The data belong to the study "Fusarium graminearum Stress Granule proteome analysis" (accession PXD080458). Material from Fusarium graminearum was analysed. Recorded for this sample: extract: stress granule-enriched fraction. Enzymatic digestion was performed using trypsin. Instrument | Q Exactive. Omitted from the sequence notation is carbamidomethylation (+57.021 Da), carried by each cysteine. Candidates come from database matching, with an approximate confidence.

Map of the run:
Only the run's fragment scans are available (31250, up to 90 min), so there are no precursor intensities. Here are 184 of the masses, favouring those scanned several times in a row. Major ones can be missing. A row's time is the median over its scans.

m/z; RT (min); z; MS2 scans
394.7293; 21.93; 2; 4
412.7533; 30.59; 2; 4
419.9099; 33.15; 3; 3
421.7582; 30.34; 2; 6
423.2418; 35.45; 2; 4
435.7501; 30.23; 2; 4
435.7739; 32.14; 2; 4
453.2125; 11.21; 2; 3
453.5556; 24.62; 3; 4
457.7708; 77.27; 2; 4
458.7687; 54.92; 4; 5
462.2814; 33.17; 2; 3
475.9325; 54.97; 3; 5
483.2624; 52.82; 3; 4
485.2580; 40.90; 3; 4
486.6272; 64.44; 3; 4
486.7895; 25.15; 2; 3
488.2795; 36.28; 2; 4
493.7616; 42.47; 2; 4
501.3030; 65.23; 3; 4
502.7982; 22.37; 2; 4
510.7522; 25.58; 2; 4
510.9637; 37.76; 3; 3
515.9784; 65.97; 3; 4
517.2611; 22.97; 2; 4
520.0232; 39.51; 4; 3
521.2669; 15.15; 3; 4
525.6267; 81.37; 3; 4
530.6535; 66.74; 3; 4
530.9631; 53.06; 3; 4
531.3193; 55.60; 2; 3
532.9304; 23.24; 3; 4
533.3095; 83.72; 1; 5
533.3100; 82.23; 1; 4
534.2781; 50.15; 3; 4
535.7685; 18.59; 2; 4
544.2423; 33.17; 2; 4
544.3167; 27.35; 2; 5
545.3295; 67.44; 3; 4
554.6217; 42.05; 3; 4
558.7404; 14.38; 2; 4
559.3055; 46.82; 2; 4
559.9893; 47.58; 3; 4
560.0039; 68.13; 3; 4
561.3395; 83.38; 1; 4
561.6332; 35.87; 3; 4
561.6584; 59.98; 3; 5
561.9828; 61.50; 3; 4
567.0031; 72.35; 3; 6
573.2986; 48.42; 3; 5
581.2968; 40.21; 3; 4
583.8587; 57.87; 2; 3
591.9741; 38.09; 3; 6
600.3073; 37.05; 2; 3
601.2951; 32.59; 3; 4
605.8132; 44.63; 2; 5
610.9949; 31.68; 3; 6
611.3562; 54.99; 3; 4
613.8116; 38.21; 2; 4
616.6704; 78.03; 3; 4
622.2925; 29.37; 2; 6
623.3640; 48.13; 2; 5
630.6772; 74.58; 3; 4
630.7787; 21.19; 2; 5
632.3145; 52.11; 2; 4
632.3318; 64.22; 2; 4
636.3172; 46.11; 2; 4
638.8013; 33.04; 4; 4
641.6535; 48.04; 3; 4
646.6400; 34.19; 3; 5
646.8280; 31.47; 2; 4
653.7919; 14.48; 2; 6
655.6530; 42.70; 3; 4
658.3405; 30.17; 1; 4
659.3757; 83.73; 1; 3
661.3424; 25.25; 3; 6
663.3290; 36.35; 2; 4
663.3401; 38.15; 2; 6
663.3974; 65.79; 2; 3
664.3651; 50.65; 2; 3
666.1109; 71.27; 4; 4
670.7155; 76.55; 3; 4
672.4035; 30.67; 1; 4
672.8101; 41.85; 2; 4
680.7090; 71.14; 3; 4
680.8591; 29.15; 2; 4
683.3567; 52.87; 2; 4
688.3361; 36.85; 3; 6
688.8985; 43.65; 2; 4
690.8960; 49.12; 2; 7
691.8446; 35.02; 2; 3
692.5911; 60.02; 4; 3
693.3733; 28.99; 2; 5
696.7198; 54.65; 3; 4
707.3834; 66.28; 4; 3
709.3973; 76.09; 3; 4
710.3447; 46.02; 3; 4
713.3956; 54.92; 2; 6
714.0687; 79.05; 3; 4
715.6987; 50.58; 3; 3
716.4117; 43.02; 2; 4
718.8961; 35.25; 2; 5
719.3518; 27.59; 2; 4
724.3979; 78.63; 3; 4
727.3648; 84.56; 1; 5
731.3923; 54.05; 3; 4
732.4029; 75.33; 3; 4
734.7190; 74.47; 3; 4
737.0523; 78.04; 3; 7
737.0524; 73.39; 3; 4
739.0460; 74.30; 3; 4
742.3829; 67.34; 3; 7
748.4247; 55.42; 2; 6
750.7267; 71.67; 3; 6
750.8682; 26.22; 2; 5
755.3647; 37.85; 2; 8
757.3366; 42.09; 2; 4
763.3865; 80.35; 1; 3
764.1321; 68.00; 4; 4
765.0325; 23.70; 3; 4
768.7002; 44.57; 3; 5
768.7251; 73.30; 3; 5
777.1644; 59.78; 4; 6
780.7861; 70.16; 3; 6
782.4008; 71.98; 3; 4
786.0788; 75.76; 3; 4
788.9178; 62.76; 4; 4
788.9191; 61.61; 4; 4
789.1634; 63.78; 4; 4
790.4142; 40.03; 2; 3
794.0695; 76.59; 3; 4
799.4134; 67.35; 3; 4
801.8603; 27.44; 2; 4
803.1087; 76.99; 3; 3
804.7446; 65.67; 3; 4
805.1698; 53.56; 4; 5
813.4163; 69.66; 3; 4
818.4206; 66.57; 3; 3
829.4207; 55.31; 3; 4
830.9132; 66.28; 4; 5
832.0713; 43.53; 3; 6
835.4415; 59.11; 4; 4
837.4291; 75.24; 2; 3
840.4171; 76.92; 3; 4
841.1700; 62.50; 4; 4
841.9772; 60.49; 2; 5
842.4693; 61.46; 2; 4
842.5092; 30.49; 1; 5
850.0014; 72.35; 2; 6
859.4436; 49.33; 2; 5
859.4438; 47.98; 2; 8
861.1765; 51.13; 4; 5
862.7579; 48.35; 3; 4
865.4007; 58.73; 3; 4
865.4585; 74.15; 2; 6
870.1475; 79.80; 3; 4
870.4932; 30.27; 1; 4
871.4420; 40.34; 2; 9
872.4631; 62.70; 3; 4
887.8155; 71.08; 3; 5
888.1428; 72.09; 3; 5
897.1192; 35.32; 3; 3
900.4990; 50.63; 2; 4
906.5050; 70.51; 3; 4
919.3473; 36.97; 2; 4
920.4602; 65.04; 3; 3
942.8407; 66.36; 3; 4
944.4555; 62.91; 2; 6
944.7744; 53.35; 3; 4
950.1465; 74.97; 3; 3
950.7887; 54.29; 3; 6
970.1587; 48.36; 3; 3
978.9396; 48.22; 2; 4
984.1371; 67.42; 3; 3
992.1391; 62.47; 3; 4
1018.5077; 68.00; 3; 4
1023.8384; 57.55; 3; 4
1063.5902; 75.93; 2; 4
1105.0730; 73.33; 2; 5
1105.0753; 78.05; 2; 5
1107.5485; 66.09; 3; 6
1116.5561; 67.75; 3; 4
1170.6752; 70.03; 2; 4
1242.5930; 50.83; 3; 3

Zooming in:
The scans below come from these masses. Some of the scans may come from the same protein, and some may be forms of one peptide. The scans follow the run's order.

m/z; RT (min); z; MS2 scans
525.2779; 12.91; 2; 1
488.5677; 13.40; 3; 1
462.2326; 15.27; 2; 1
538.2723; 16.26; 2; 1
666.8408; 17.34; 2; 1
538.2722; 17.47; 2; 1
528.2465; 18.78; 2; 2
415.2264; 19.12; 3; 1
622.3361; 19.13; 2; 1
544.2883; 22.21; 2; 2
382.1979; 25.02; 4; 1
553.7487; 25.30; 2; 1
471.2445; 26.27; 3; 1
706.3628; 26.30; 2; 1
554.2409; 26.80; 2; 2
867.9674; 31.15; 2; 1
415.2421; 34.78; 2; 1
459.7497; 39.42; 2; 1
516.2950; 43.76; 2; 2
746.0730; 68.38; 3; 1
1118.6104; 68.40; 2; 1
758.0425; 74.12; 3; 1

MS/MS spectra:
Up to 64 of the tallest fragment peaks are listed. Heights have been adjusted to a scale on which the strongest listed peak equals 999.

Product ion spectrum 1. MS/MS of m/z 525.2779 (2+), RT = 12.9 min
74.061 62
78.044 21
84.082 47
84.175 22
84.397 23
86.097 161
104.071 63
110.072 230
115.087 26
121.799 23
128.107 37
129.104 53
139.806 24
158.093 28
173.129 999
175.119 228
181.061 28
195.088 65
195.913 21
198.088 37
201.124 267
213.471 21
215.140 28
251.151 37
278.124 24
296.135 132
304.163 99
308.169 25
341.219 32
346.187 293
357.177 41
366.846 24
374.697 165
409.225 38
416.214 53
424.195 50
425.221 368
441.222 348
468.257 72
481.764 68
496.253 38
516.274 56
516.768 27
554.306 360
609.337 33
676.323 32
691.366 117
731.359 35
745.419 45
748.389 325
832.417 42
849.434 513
Candidates, best first: no peptide assigned

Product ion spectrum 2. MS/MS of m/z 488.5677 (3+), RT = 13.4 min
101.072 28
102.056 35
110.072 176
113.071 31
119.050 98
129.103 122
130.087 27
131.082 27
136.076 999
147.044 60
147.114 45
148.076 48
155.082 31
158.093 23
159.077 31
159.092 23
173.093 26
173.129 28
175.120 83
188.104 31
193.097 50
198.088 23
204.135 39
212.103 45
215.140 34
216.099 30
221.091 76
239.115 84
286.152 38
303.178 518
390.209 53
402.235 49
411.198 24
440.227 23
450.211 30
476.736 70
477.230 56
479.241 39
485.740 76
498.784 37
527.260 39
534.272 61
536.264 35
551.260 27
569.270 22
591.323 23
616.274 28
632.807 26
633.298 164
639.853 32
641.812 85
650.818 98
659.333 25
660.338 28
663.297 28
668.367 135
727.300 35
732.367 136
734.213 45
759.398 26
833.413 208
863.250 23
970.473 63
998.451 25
Candidates, best first:
#1 YGTATHTVNTDQR, probability 0.99
Source protein: F5/8 type C domain-containing protein (FUG_LOCUS145103, A0A2H3GIY4, Gibberella zeae)
Peak identities: 101.072: Imm-Q, 110.072: Imm-H, 131.082: internal GT-CO, 136.076: Imm-Y, 155.082: internal TA-H2O, 158.093: y1-NH3, 159.077: internal GT, 173.093: internal TA, 175.120: y1, 188.104: internal NT-CO, 193.097: a2, 198.088: internal NT-H2O, 216.099: internal NT, 221.091: b2, 239.115: internal TH, 286.152: y2-NH3, 303.178: y2, 411.198: internal TATH, 476.736: y8-H2O²⁺, 477.230: y8-NH3²⁺, 485.740: y8²⁺, 527.260: y9-H2O²⁺, 536.264: y9²⁺, 616.274: y5-NH3, 633.298: y5, 641.812: y12-H2O²⁺, 650.818: y12²⁺, 732.367: y6, 833.413: y7, 970.473: y8

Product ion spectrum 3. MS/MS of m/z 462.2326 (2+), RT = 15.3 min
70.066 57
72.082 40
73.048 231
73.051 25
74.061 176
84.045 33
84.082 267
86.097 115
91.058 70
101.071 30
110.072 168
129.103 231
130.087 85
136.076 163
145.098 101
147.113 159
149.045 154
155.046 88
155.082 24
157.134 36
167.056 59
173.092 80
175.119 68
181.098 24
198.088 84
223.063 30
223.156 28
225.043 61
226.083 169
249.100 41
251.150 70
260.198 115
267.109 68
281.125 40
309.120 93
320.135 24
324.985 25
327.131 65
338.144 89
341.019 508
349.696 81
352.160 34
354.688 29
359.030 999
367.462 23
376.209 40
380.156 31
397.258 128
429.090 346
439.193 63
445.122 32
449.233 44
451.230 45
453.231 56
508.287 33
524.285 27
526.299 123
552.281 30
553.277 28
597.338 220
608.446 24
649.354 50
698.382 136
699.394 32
Candidates, best first: not identified

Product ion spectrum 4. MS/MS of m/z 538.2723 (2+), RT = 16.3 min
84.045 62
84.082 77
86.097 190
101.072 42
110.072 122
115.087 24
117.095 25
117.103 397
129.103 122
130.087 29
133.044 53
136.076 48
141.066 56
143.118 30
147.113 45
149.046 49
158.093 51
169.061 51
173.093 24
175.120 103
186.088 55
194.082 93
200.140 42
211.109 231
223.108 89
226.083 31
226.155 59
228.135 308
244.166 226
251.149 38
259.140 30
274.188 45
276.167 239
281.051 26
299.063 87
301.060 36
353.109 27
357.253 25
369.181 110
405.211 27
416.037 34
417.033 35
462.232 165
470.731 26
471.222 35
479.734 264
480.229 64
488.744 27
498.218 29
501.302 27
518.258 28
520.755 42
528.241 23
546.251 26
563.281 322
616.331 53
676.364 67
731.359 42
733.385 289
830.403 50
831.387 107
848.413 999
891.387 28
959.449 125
Candidates, best first:
#1 VQDGITGETR, probability 0.99
Source protein: Protein kinase domain-containing protein (FUG_LOCUS122030, A0A2H3HJG0, Gibberella zeae)
Peak identities: 84.045: Imm-E-H2O, 86.097: Imm-L/I, 101.072: Imm-Q, 158.093: y1-NH3, 175.120: y1, 200.140: a2, 211.109: b2-NH3, 228.135: b2, 259.140: y2-NH3, 276.167: y2, 405.211: y3, 462.232: y4, 479.734: y9-H2O²⁺, 480.229: y9-NH3²⁺, 488.744: y9²⁺, 546.251: y5-NH3, 563.281: y5, 676.364: y6, 733.385: y7, 830.403: y8-H2O, 831.387: y8-NH3, 848.413: y8, 959.449: y9-NH3

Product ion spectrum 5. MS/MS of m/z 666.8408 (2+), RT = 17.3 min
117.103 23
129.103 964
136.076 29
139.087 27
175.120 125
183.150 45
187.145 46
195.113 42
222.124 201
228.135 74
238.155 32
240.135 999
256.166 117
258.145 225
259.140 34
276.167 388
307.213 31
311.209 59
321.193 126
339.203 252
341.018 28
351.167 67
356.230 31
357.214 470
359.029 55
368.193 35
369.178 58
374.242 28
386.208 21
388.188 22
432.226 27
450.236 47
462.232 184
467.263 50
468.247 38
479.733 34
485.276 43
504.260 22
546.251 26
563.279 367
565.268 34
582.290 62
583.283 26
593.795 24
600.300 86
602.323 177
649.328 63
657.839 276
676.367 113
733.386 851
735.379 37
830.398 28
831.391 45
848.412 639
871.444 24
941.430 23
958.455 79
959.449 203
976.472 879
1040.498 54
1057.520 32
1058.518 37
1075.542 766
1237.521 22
Against scan 4, this peptide measures about 257.14 Da heavier. Shared peaks include scan 4's y1, y2, y4, y5, y6, y7 and y8. Moved by the same mass: scan 4's b2 to 485.276 (b4 here).
Candidates, best first:
#1 EKVQDGITGETR, probability 0.99
Source protein: Protein kinase domain-containing protein (FUG_LOCUS122030, A0A2H3HJG0, Gibberella zeae)
Peak identities: 175.120: y1, 228.135: internal VQ, 240.135: b2-H2O, 258.145: b2, 259.140: y2-NH3, 276.167: y2, 339.203: b3-H2O, 356.230: internal KVQ, 357.214: b3, 388.188: y3-NH3, 462.232: y4, 467.263: b4-H2O, 468.247: b4-NH3, 479.733: y9-H2O²⁺, 485.276: b4, 546.251: y5-NH3, 563.279: y5, 582.290: b5-H2O, 600.300: b5, 602.323: y11²⁺, 657.839: p-H2O²⁺, 676.367: y6, 733.386: y7, 830.398: y8-H2O, 831.391: y8-NH3, 848.412: y8, 958.455: y9-H2O, 959.449: y9-NH3, 976.472: y9, 1040.498: b10-NH3, 1057.520: b10, 1058.518: y10-NH3, 1075.542: y10

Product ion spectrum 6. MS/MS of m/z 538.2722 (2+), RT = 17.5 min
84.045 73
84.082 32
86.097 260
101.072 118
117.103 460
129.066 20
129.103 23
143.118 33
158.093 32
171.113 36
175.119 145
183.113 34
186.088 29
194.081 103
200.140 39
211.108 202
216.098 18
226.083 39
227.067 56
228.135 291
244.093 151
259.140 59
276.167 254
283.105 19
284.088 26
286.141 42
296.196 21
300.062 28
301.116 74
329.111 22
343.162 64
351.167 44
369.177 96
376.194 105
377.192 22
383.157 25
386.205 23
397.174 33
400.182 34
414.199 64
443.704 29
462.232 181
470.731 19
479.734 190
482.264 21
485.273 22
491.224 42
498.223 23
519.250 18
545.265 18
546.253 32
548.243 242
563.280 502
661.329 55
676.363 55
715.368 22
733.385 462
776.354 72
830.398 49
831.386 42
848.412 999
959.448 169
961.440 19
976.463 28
Same precursor as scan 4. The peaks in common include scan 4's b2, y1, y2, y4, y5, y6, y7 and y8.
Candidates, best first:
#1 VQDGITGETR, probability 0.99
Source protein: Protein kinase domain-containing protein (FUG_LOCUS122030, A0A2H3HJG0, Gibberella zeae)
Peak identities: 84.045: Imm-E-H2O, 86.097: Imm-L/I, 101.072: Imm-Q, 143.118: internal GI-CO, 158.093: y1-NH3, 171.113: internal GI, 175.119: y1, 200.140: a2, 211.108: b2-NH3, 216.098: internal QD-CO, 228.135: b2, 244.093: internal QD, 259.140: y2-NH3, 276.167: y2, 286.141: internal DGI, 301.116: internal QDG, 343.162: b3, 383.157: b4-NH3, 400.182: b4, 414.199: internal QDGI, 462.232: y4, 479.734: y9-H2O²⁺, 545.265: y5-H2O, 546.253: y5-NH3, 563.280: y5, 676.363: y6, 715.368: y7-H2O, 733.385: y7, 830.398: y8-H2O, 831.386: y8-NH3, 848.412: y8, 959.448: y9-NH3, 976.463: y9

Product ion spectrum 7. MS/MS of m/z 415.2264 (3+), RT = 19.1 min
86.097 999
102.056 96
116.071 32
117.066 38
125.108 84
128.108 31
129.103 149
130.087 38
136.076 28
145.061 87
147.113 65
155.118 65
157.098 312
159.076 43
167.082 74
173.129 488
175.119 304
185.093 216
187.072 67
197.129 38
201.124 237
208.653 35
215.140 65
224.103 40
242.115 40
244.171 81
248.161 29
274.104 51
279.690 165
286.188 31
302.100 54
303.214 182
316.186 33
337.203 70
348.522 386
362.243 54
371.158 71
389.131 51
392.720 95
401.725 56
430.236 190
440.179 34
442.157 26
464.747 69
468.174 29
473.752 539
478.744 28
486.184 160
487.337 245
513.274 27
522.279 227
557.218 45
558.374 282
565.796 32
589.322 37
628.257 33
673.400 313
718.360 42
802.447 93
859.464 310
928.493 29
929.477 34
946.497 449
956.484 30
Candidates, best first:
#1 LSPSGEDAAIKR, probability 0.99
Source protein: Protein kinase domain-containing protein (FUG_LOCUS122030, A0A2H3HJG0, Gibberella zeae)
Peak identities: 86.097: Imm-L/I, 102.056: Imm-E, 117.066: internal SG-CO, 145.061: internal SG, 157.098: internal SP-CO, 159.076: internal GE-CO, 167.082: internal SP-H2O, 173.129: a2, 175.119: y1, 185.093: internal SP, 187.072: internal GE, 201.124: b2, 208.653: y3²⁺, 224.103: internal PSG-H2O, 242.115: internal PSG, 244.171: y4²⁺, 274.104: internal SGE, 279.690: y5²⁺, 286.188: y2-NH3, 302.100: internal GED, 303.214: y2, 337.203: y6²⁺, 348.522: y10³⁺, 371.158: internal PSGE, 389.131: internal SGED, 392.720: y7-H2O²⁺, 401.725: y7²⁺, 430.236: y8²⁺, 464.747: y9-H2O²⁺, 473.752: y9²⁺, 486.184: internal PSGED, 487.337: y4, 513.274: y10-H2O²⁺, 522.279: y10²⁺, 557.218: internal PSGEDA, 558.374: y5, 565.796: y11²⁺, 673.400: y6, 802.447: y7, 859.464: y8, 928.493: y9-H2O, 929.477: y9-NH3, 946.497: y9

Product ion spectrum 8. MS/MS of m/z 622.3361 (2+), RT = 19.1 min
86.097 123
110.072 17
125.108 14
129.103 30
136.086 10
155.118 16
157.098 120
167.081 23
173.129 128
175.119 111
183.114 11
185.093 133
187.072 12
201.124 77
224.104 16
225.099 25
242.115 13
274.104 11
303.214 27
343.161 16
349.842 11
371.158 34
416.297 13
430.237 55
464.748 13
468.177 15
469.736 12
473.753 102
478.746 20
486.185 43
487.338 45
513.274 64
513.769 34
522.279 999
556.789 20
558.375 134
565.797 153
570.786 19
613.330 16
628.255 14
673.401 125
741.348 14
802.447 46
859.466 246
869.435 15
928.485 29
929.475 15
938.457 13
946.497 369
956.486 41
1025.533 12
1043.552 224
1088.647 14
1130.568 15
Same neutral mass as scan 7, at another charge and at about the same time. Recurring here: scan 7's y6, y7, y8, y8²⁺, y9, y9²⁺, y10²⁺ and y11²⁺.
Candidates, best first:
#1 LSPSGEDAAIKR, probability 0.99
Source protein: Protein kinase domain-containing protein (FUG_LOCUS122030, A0A2H3HJG0, Gibberella zeae)
Peak identities: 86.097: Imm-L/I, 157.098: internal SP-CO, 167.081: internal SP-H2O, 173.129: a2, 175.119: y1, 183.114: b2-H2O, 185.093: internal SP, 187.072: internal GE, 201.124: b2, 224.104: internal PSG-H2O, 242.115: internal PSG, 274.104: internal SGE, 303.214: y2, 371.158: internal PSGE, 416.297: y3, 430.237: y8²⁺, 464.748: y9-H2O²⁺, 473.753: y9²⁺, 486.185: internal PSGED, 487.338: y4, 513.274: y10-H2O²⁺, 513.769: y10-NH3²⁺, 522.279: y10²⁺, 556.789: y11-H2O²⁺, 558.375: y5, 565.797: y11²⁺, 613.330: p-H2O²⁺, 673.401: y6, 802.447: y7, 859.466: y8, 928.485: y9-H2O, 929.475: y9-NH3, 946.497: y9, 1025.533: y10-H2O, 1043.552: y10

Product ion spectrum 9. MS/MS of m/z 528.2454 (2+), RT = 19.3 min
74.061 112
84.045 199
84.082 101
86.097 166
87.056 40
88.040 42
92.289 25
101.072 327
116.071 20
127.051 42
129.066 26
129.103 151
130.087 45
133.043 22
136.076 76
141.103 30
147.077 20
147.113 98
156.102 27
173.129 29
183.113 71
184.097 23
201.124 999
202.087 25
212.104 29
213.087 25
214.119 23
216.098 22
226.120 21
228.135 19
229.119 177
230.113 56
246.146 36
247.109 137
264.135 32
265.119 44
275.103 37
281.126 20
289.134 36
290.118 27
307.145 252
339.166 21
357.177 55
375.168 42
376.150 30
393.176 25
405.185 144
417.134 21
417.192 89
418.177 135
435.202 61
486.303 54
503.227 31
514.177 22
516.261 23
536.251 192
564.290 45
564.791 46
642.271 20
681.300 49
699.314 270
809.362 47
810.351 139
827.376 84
Candidates, best first:
#1 DLQYTQCK, probability 0.99
Source protein: Protein kinase domain-containing protein (FUG_LOCUS122030, A0A2H3HJG0, Gibberella zeae)
Peak identities: 74.061: Imm-T, 84.045: Imm-Q-NH3, 84.082: Imm-K-NH3, 86.097: Imm-L/I, 88.040: a1, 101.072: Imm-Q, 129.103: y1-H2O, 130.087: y1-NH3, 133.043: Imm-C(cam), 136.076: Imm-Y, 147.113: y1, 201.124: a2, 212.104: internal TQ-H2O, 229.119: b2, 230.113: internal TQ, 247.109: internal YT-H2O, 265.119: internal YT, 289.134: y2-H2O, 290.118: y2-NH3, 307.145: y2, 339.166: b3-H2O, 357.177: b3, 375.168: internal QYT-H2O, 393.176: internal QYT, 405.185: y6-H2O²⁺, 417.192: y3-H2O, 418.177: y3-NH3, 435.202: y3, 536.251: y4, 681.300: y5-H2O, 699.314: y5, 809.362: y6-H2O, 810.351: y6-NH3, 827.376: y6

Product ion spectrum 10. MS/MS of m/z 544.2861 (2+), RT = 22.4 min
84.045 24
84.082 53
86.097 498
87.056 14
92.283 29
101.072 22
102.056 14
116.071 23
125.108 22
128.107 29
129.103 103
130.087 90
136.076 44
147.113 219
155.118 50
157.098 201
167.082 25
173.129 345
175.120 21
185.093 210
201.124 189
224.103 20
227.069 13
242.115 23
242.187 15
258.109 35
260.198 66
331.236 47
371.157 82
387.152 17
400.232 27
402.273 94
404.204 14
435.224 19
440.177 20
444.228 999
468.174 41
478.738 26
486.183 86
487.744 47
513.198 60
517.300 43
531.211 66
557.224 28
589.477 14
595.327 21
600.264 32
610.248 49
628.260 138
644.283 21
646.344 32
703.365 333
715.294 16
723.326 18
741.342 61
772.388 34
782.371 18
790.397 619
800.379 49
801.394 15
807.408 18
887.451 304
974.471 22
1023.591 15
Compared with scan 7, the neutral mass is about 156.10 Da lighter. Shared peaks include scan 7's b2. Shifted by that mass: that scan's y2 to 147.113 (y1 here), y4 to 331.236 (y3 here), y5 to 402.273 (y4 here), y6 to 517.300 (y5 here), y7 to 646.344 (y6 here).
Candidates, best first:
#1 LSPSGEDAAIK, probability 0.99
Source protein: Protein kinase domain-containing protein (FUG_LOCUS122030, A0A2H3HJG0, Gibberella zeae)
Peak identities: 84.045: Imm-E-H2O, 84.082: Imm-K-NH3, 86.097: Imm-L/I, 102.056: Imm-E, 129.103: y1-H2O, 130.087: y1-NH3, 147.113: y1, 157.098: internal SP-CO, 167.082: internal SP-H2O, 173.129: a2, 185.093: internal SP, 201.124: b2, 224.103: internal PSG-H2O, 242.115: internal PSG, 242.187: y2-H2O, 258.109: internal DAA, 260.198: y2, 331.236: y3, 371.157: internal PSGE, 387.152: internal EDAA, 402.273: y4, 435.224: y9-H2O²⁺, 444.228: y9²⁺, 478.738: y10-H2O²⁺, 486.183: internal PSGED, 487.744: y10²⁺, 517.300: y5, 557.224: internal PSGEDA, 646.344: y6, 703.365: y7, 772.388: y8-H2O, 790.397: y8, 887.451: y9

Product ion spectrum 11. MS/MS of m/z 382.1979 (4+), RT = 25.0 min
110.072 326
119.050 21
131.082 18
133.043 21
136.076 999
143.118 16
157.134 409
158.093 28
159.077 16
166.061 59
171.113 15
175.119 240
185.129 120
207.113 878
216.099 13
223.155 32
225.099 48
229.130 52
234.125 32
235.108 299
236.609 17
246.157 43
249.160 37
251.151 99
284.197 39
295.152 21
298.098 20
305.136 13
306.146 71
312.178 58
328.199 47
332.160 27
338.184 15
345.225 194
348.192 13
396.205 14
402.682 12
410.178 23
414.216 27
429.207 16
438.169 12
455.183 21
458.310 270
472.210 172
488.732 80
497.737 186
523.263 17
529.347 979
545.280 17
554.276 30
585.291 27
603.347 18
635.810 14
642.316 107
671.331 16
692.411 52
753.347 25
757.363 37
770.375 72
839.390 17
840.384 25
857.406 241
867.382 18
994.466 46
Candidates, best first:
#1 ALAYIHSQGICHR, probability 0.99
Source protein: Protein kinase domain-containing protein (FUG_LOCUS122030, A0A2H3HJG0, Gibberella zeae)
Peak identities: 110.072: Imm-H, 133.043: Imm-C(cam), 136.076: Imm-Y, 143.118: internal GI-CO, 157.134: a2, 158.093: y1-NH3, 171.113: internal GI, 175.119: y1, 185.129: b2, 216.099: internal SQ, 223.155: internal IH-CO, 225.099: internal HS, 236.609: y3²⁺, 251.151: internal IH, 295.152: y2-NH3, 298.098: internal CH, 312.178: y2, 332.160: y8³⁺, 338.184: internal IHS, 348.192: internal LAY, 410.178: internal HSQG, 414.216: internal YIH, 429.207: y7²⁺, 455.183: y3-NH3, 472.210: y3, 488.732: y8-H2O²⁺, 497.737: y8²⁺, 554.276: y9²⁺, 585.291: y4, 635.810: y10²⁺, 642.316: y5, 671.331: y11²⁺, 753.347: y6-NH3, 770.375: y6, 839.390: y7-H2O, 840.384: y7-NH3, 857.406: y7, 994.466: y8
Apparently also in the isolation window: AYAIVAR, charge 2, m/z 382.23; its peaks: 235.108: b2, 246.157: y2, 306.146: b3, 345.225: y3, 458.310: y4, 529.347: y5, 692.411: y6

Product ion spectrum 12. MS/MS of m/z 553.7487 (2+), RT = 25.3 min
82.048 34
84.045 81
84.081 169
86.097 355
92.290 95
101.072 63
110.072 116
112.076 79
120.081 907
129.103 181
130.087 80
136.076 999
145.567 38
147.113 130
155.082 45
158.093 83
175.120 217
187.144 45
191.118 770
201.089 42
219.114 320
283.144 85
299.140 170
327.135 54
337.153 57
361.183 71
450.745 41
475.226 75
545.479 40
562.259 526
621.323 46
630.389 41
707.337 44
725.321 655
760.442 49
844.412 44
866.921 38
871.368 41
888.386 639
Candidates, best first:
#1 AFYYSNGER, probability 0.99
Source protein: Protein kinase domain-containing protein (FUG_LOCUS122030, A0A2H3HJG0, Gibberella zeae)
Peak identities: 84.045: Imm-E-H2O, 120.081: Imm-F, 136.076: Imm-Y, 158.093: y1-NH3, 175.120: y1, 191.118: a2, 219.114: b2, 299.140: internal YY-CO, 327.135: internal YY, 361.183: y3, 475.226: y4, 562.259: y5, 725.321: y6, 888.386: y7

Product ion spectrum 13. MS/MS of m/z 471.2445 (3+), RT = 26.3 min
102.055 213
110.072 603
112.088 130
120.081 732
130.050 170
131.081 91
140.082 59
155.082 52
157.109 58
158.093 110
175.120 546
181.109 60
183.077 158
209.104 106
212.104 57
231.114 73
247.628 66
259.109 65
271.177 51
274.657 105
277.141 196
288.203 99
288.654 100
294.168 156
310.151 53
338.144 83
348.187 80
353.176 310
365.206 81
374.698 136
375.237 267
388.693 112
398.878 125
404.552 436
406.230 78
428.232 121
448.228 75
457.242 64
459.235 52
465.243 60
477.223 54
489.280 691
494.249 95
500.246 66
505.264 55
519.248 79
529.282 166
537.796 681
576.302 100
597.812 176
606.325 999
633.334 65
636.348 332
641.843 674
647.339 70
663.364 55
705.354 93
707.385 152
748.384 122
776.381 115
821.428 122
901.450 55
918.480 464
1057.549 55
Candidates, best first:
#1 (ac)-SAHRPNAFNSLR, probability 0.99
Source protein: Protein kinase domain-containing protein (FUG_LOCUS122030, A0A2H3HJG0, Gibberella zeae)
Peak identities: 102.055: a1, 110.072: Imm-H, 112.088: Imm-R-NH3, 120.081: Imm-F, 130.050: b1, 157.109: y1-H2O, 158.093: y1-NH3, 175.120: y1, 181.109: internal AH-CO, 183.077: b2-H2O, 209.104: internal AH, 212.104: internal PN, 247.628: b4²⁺, 271.177: y2-NH3, 288.203: y2, 294.168: internal HR, 310.151: a3, 338.144: b3, 353.176: b6²⁺, 365.206: internal AHR, 375.237: y3, 388.693: b7²⁺, 404.552: y10³⁺, 428.232: y11³⁺, 465.243: p-H2O³⁺, 477.223: b4-NH3, 489.280: y4, 494.249: b4, 505.264: internal HRPN, 519.248: b9²⁺, 529.282: y9-NH3²⁺, 537.796: y9²⁺, 597.812: y10-NH3²⁺, 606.325: y10²⁺, 633.334: y11-NH3²⁺, 636.348: y5, 641.843: y11²⁺, 707.385: y6, 748.384: a7, 776.381: b7, 821.428: y7, 901.450: y8-NH3, 918.480: y8, 1057.549: y9-NH3

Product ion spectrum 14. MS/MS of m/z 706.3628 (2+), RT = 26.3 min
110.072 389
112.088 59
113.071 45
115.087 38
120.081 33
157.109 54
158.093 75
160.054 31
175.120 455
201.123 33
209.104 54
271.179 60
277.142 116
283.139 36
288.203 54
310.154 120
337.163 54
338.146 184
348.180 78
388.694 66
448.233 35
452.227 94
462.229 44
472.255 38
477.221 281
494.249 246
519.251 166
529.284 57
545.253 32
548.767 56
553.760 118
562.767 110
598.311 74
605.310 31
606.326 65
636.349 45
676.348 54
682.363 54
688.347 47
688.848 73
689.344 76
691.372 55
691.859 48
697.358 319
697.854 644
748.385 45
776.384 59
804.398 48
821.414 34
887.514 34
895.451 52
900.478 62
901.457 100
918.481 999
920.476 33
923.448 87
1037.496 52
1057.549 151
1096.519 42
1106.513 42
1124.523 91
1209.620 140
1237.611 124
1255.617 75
Same neutral mass as scan 13, in a different charge state and at about the same time. Shared peaks include scan 13's b7, b7²⁺, b9²⁺, y1, y2, y5, y8 and y10²⁺.
Candidates, best first:
#1 (ac)-SAHRPNAFNSLR, probability 0.99
Source protein: Protein kinase domain-containing protein (FUG_LOCUS122030, A0A2H3HJG0, Gibberella zeae)
Peak identities: 110.072: Imm-H, 112.088: Imm-R-NH3, 120.081: Imm-F, 157.109: y1-H2O, 158.093: y1-NH3, 175.120: y1, 201.123: internal SL, 209.104: internal AH, 271.179: y2-NH3, 283.139: internal PNA, 288.203: y2, 310.154: a3, 338.146: b3, 388.694: b7²⁺, 462.229: b8²⁺, 472.255: y4-NH3, 477.221: b4-NH3, 494.249: b4, 519.251: b9²⁺, 529.284: y9-NH3²⁺, 553.760: b10-H2O²⁺, 562.767: b10²⁺, 606.326: y10²⁺, 636.349: y5, 697.358: p-H2O²⁺, 697.854: p-NH3²⁺, 748.385: a7, 776.384: b7, 804.398: y7-NH3, 895.451: a8, 900.478: y8-H2O, 901.457: y8-NH3, 918.481: y8, 923.448: b8, 1037.496: b9, 1057.549: y9-NH3, 1106.513: b10-H2O, 1124.523: b10, 1209.620: a11, 1237.611: b11

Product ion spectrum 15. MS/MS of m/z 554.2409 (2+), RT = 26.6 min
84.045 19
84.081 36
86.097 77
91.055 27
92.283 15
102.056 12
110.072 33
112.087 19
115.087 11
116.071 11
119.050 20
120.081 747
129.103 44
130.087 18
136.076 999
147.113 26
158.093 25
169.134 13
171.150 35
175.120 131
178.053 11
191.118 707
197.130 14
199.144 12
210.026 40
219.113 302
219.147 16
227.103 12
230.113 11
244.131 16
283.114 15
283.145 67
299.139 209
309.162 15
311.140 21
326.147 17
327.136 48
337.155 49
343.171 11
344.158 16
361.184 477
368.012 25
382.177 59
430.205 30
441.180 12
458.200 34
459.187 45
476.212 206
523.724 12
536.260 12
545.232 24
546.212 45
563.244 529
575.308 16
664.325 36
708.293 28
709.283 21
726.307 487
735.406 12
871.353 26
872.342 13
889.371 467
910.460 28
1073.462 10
Relative to scan 12, the neutral mass is about 0.98 Da heavier. The peaks in common include that scan's b2, y1 and y3. Shifted by that mass: scan 12's y4 to 476.212, y5 to 563.244, y6 to 726.307, y7 to 889.371.
Candidates, best first:
#1 AFYYSN(deam)GER, probability 0.99
Source protein: Protein kinase domain-containing protein (FUG_LOCUS122030, A0A2H3HJG0, Gibberella zeae)
Peak identities: 84.045: Imm-E-H2O, 102.056: Imm-E, 112.087: Imm-R-NH3, 120.081: Imm-F, 136.076: Imm-Y, 158.093: y1-NH3, 175.120: y1, 191.118: a2, 219.113: b2, 283.145: internal FY-CO, 299.139: internal YY-CO, 311.140: internal FY, 327.136: internal YY, 343.171: y3-H2O, 344.158: y3-NH3, 361.184: y3, 382.177: b3, 458.200: y4-H2O, 459.187: y4-NH3, 476.212: y4, 546.212: y5-NH3, 563.244: y5, 708.293: y6-H2O, 709.283: y6-NH3, 726.307: y6, 871.353: y7-H2O, 872.342: y7-NH3, 889.371: y7

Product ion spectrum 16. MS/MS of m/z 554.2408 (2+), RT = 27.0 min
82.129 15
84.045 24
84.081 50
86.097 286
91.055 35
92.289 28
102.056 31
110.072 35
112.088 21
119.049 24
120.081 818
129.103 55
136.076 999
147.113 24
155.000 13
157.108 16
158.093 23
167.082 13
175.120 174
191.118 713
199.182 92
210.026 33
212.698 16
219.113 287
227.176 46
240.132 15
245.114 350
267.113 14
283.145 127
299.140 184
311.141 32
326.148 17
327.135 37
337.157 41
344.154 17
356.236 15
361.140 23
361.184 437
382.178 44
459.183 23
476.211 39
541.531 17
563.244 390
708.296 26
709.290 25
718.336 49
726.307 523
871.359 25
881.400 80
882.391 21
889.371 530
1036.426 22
The same precursor as scan 15 and at about the same time. Shared peaks include scan 15's b2, b3, y1, y3, y4, y5, y6 and y7.
Candidates, best first:
#1 AFYYSN(deam)GER, probability 0.99
Source protein: Protein kinase domain-containing protein (FUG_LOCUS122030, A0A2H3HJG0, Gibberella zeae)
Peak identities: 84.045: Imm-E-H2O, 102.056: Imm-E, 112.088: Imm-R-NH3, 120.081: Imm-F, 136.076: Imm-Y, 157.108: y1-H2O, 158.093: y1-NH3, 175.120: y1, 191.118: a2, 219.113: b2, 283.145: internal FY-CO, 299.140: internal YY-CO, 311.141: internal FY, 327.135: internal YY, 344.154: y3-NH3, 361.184: y3, 382.178: b3, 459.183: y4-NH3, 476.211: y4, 563.244: y5, 708.296: y6-H2O, 726.307: y6, 871.359: y7-H2O, 889.371: y7

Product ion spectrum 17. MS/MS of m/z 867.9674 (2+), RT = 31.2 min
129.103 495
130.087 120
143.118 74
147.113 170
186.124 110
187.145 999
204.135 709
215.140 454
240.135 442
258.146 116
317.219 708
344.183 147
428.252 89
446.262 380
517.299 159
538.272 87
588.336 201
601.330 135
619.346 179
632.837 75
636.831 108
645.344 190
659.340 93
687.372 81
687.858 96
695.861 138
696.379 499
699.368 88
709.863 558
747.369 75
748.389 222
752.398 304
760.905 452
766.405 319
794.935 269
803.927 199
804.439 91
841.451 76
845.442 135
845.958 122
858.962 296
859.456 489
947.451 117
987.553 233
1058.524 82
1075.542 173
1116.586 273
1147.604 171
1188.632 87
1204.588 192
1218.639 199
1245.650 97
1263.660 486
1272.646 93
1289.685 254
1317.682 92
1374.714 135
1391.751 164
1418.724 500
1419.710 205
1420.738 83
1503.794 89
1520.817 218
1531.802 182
Candidates, best first: unidentified

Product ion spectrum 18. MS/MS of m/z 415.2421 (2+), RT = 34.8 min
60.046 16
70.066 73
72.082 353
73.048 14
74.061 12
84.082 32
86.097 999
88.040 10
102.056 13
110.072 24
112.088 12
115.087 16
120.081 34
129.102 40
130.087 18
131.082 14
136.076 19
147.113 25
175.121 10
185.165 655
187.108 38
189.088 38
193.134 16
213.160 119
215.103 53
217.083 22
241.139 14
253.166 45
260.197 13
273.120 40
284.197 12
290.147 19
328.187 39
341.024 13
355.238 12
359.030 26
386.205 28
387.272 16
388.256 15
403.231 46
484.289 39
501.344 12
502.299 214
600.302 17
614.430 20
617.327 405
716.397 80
Candidates, best first:
#1 IVDLQNK, probability 0.60
#2 another sequence or form, probability 0.40
Source protein: RING-13 protein (Q000Q7, Gibberella zeae), if the peptide is right
Peak identities: 72.082: Imm-V, 84.082: Imm-K-NH3, 86.097: Imm-L/I, 88.040: Imm-D, 129.102: y1-H2O, 130.087: y1-NH3, 147.113: y1, 185.165: a2, 187.108: internal VD-CO, 213.160: b2, 215.103: internal VD, 328.187: b3, 484.289: y4-H2O, 502.299: y4, 600.302: y5-NH3, 617.327: y5, 716.397: y6

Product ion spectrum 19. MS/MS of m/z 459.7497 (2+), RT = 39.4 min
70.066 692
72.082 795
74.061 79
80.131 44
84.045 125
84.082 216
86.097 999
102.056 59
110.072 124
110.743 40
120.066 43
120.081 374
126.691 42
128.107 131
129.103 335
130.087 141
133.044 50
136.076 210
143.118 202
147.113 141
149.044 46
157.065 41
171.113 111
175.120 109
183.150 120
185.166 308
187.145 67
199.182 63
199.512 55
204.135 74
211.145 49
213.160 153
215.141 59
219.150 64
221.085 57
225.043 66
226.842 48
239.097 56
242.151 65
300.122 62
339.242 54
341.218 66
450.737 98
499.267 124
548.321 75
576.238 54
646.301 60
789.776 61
Candidates, best first: unassigned

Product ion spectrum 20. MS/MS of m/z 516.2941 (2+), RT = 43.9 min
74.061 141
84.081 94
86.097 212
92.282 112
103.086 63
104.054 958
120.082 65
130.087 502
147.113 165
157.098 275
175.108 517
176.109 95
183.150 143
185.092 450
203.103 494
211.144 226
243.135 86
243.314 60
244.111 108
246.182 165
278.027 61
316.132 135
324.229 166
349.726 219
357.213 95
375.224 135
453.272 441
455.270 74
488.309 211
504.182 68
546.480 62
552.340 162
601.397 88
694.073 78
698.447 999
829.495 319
Candidates, best first:
#1 TTMPILEVK, probability 0.99
Source protein: Protein kinase domain-containing protein (FUG_LOCUS122030, A0A2H3HJG0, Gibberella zeae)
Peak identities: 74.061: a1, 84.081: Imm-K-NH3, 86.097: Imm-L/I, 104.054: Imm-M, 130.087: y1-NH3, 147.113: y1, 175.108: a2, 176.109: a2+i, 183.150: internal PI-CO, 185.092: b2-H2O, 203.103: b2, 211.144: internal PI, 243.135: internal LE, 246.182: y2, 316.132: b3-H2O, 324.229: internal PIL, 349.726: y6²⁺, 357.213: y3-H2O, 375.224: y3, 453.272: internal PILE, 455.270: internal MPIL, 488.309: y4, 552.340: internal PILEV, 601.397: y5, 698.447: y6, 829.495: y7

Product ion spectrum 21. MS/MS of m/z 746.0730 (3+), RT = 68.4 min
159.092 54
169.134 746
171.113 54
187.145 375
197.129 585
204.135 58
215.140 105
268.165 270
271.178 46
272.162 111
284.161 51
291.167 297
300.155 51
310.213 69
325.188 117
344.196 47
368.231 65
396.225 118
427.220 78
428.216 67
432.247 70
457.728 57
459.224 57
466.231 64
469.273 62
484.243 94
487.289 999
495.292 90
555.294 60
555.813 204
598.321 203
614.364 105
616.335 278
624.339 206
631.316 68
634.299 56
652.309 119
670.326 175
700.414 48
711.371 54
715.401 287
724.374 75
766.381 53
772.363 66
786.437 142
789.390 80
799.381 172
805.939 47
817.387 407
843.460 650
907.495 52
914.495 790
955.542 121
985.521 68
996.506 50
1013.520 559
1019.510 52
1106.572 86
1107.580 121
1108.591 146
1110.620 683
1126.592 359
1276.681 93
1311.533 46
Candidates, best first:
#1 WGPTLDFPVIPVAGAVEPVSGK, probability 0.98
Source protein: F5/8 type C domain-containing protein (FUG_LOCUS145103, A0A2H3GIY4, Gibberella zeae)
Peak identities: 159.092: Imm-W, 169.134: internal PV-CO, 171.113: internal VA, 187.145: internal TL-CO, 197.129: internal PV, 204.135: y2, 215.140: internal TL, 268.165: internal PVA, 284.161: internal PVS, 291.167: y3, 300.155: y6-NH3²⁺, 310.213: internal PVI, 325.188: internal PVAG, 344.196: internal FPV, 396.225: internal PVAGA, 427.220: internal PTLD, 459.224: internal DFPV, 469.273: y5-H2O, 487.289: y5, 495.292: internal PVAGAV, 555.294: b5, 555.813: y12²⁺, 598.321: y6-H2O, 616.335: y6, 652.309: b6-H2O, 670.326: b6, 715.401: y7, 786.437: y8, 789.390: a7, 799.381: b7-H2O, 817.387: b7, 843.460: y9, 914.495: y10, 985.521: a9, 1013.520: b9, 1108.591: b10-H2O, 1110.620: y12, 1126.592: b10

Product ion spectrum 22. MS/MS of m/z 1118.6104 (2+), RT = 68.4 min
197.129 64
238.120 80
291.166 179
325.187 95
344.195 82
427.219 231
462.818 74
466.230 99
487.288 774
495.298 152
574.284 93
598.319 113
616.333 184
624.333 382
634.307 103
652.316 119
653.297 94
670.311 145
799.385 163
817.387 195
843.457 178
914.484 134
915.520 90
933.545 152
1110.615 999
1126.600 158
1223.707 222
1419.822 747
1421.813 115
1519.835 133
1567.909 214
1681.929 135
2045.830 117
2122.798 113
Same neutral mass as scan 21, in a different charge state and at about the same time. Shared peaks include that scan's b7, b10, y3, y5, y6, y9, y10 and y12.
Candidates, best first:
#1 WGPTLDFPVIPVAGAVEPVSGK, probability 0.90
Source protein: F5/8 type C domain-containing protein (FUG_LOCUS145103, A0A2H3GIY4, Gibberella zeae)
Peak identities: 197.129: internal PV, 291.166: y3, 325.187: internal PVAG, 344.195: internal FPV, 427.219: internal PTLD, 487.288: y5, 574.284: internal PTLDF, 598.319: y6-H2O, 616.333: y6, 652.316: b6-H2O, 670.311: b6, 799.385: b7-H2O, 817.387: b7, 843.457: y9, 914.484: y10, 1110.615: y12, 1126.600: b10, 1223.707: y13, 1419.822: y15, 1681.929: y17

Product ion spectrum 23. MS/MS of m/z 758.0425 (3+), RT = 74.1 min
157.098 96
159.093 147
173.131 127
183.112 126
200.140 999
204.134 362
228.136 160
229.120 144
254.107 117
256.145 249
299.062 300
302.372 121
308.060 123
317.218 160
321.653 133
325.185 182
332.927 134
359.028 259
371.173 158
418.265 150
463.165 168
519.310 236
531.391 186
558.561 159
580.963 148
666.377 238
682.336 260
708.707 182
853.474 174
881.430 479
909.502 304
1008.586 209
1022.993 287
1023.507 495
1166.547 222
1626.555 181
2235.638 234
Candidates, best first: unknown

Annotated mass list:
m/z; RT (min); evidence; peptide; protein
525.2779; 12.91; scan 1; not assigned; -
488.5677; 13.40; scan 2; YGTATHTVNTDQR; F5/8 type C domain-containing protein (A0A2H3GIY4)
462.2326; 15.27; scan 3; not assigned; -
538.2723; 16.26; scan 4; VQDGITGETR; Protein kinase domain-containing protein (A0A2H3HJG0)
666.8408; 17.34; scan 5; EKVQDGITGETR; Protein kinase domain-containing protein (A0A2H3HJG0)
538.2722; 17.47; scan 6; VQDGITGETR; Protein kinase domain-containing protein (A0A2H3HJG0)
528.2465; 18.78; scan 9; DLQYTQCK; Protein kinase domain-containing protein (A0A2H3HJG0)
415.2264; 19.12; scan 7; LSPSGEDAAIKR; Protein kinase domain-containing protein (A0A2H3HJG0)
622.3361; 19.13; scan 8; LSPSGEDAAIKR; Protein kinase domain-containing protein (A0A2H3HJG0)
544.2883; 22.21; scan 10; LSPSGEDAAIK; Protein kinase domain-containing protein (A0A2H3HJG0)
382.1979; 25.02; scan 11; ALAYIHSQGICHR; Protein kinase domain-containing protein (A0A2H3HJG0)
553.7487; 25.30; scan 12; AFYYSNGER; Protein kinase domain-containing protein (A0A2H3HJG0)
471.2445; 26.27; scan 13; (ac)-SAHRPNAFNSLR; Protein kinase domain-containing protein (A0A2H3HJG0)
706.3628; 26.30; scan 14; (ac)-SAHRPNAFNSLR; Protein kinase domain-containing protein (A0A2H3HJG0)
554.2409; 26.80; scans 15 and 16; AFYYSN(deam)GER; Protein kinase domain-containing protein (A0A2H3HJG0)
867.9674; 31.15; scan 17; not assigned; -
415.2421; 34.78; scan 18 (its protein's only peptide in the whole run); IVDLQNK (uncertain); RING-13 protein (Q000Q7), if the peptide is right (rests on one peptide)
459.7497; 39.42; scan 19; not assigned; -
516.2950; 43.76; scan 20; TTMPILEVK; Protein kinase domain-containing protein (A0A2H3HJG0)
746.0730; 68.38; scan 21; WGPTLDFPVIPVAGAVEPVSGK; F5/8 type C domain-containing protein (A0A2H3GIY4)
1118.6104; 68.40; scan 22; WGPTLDFPVIPVAGAVEPVSGK; F5/8 type C domain-containing protein (A0A2H3GIY4)
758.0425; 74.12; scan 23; not assigned; -

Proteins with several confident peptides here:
- Scans 2, 21 and 22: 2 peptides of F5/8 type C domain-containing protein (FUG_LOCUS145103, A0A2H3GIY4, Gibberella zeae). These scans cover residues 196-217 and 616-628 of its 679 residues.
- Scans 4, 5, 6, 7, 8, 9, 10, 11, 12, 13, 14, 15, 16 and 20: 9 peptides of Protein kinase domain-containing protein (FUG_LOCUS122030, A0A2H3HJG0, Gibberella zeae). These scans cover residues 2-13, 20-39, 54-65, 93-101, 130-138 and 147-159 of its 394 residues.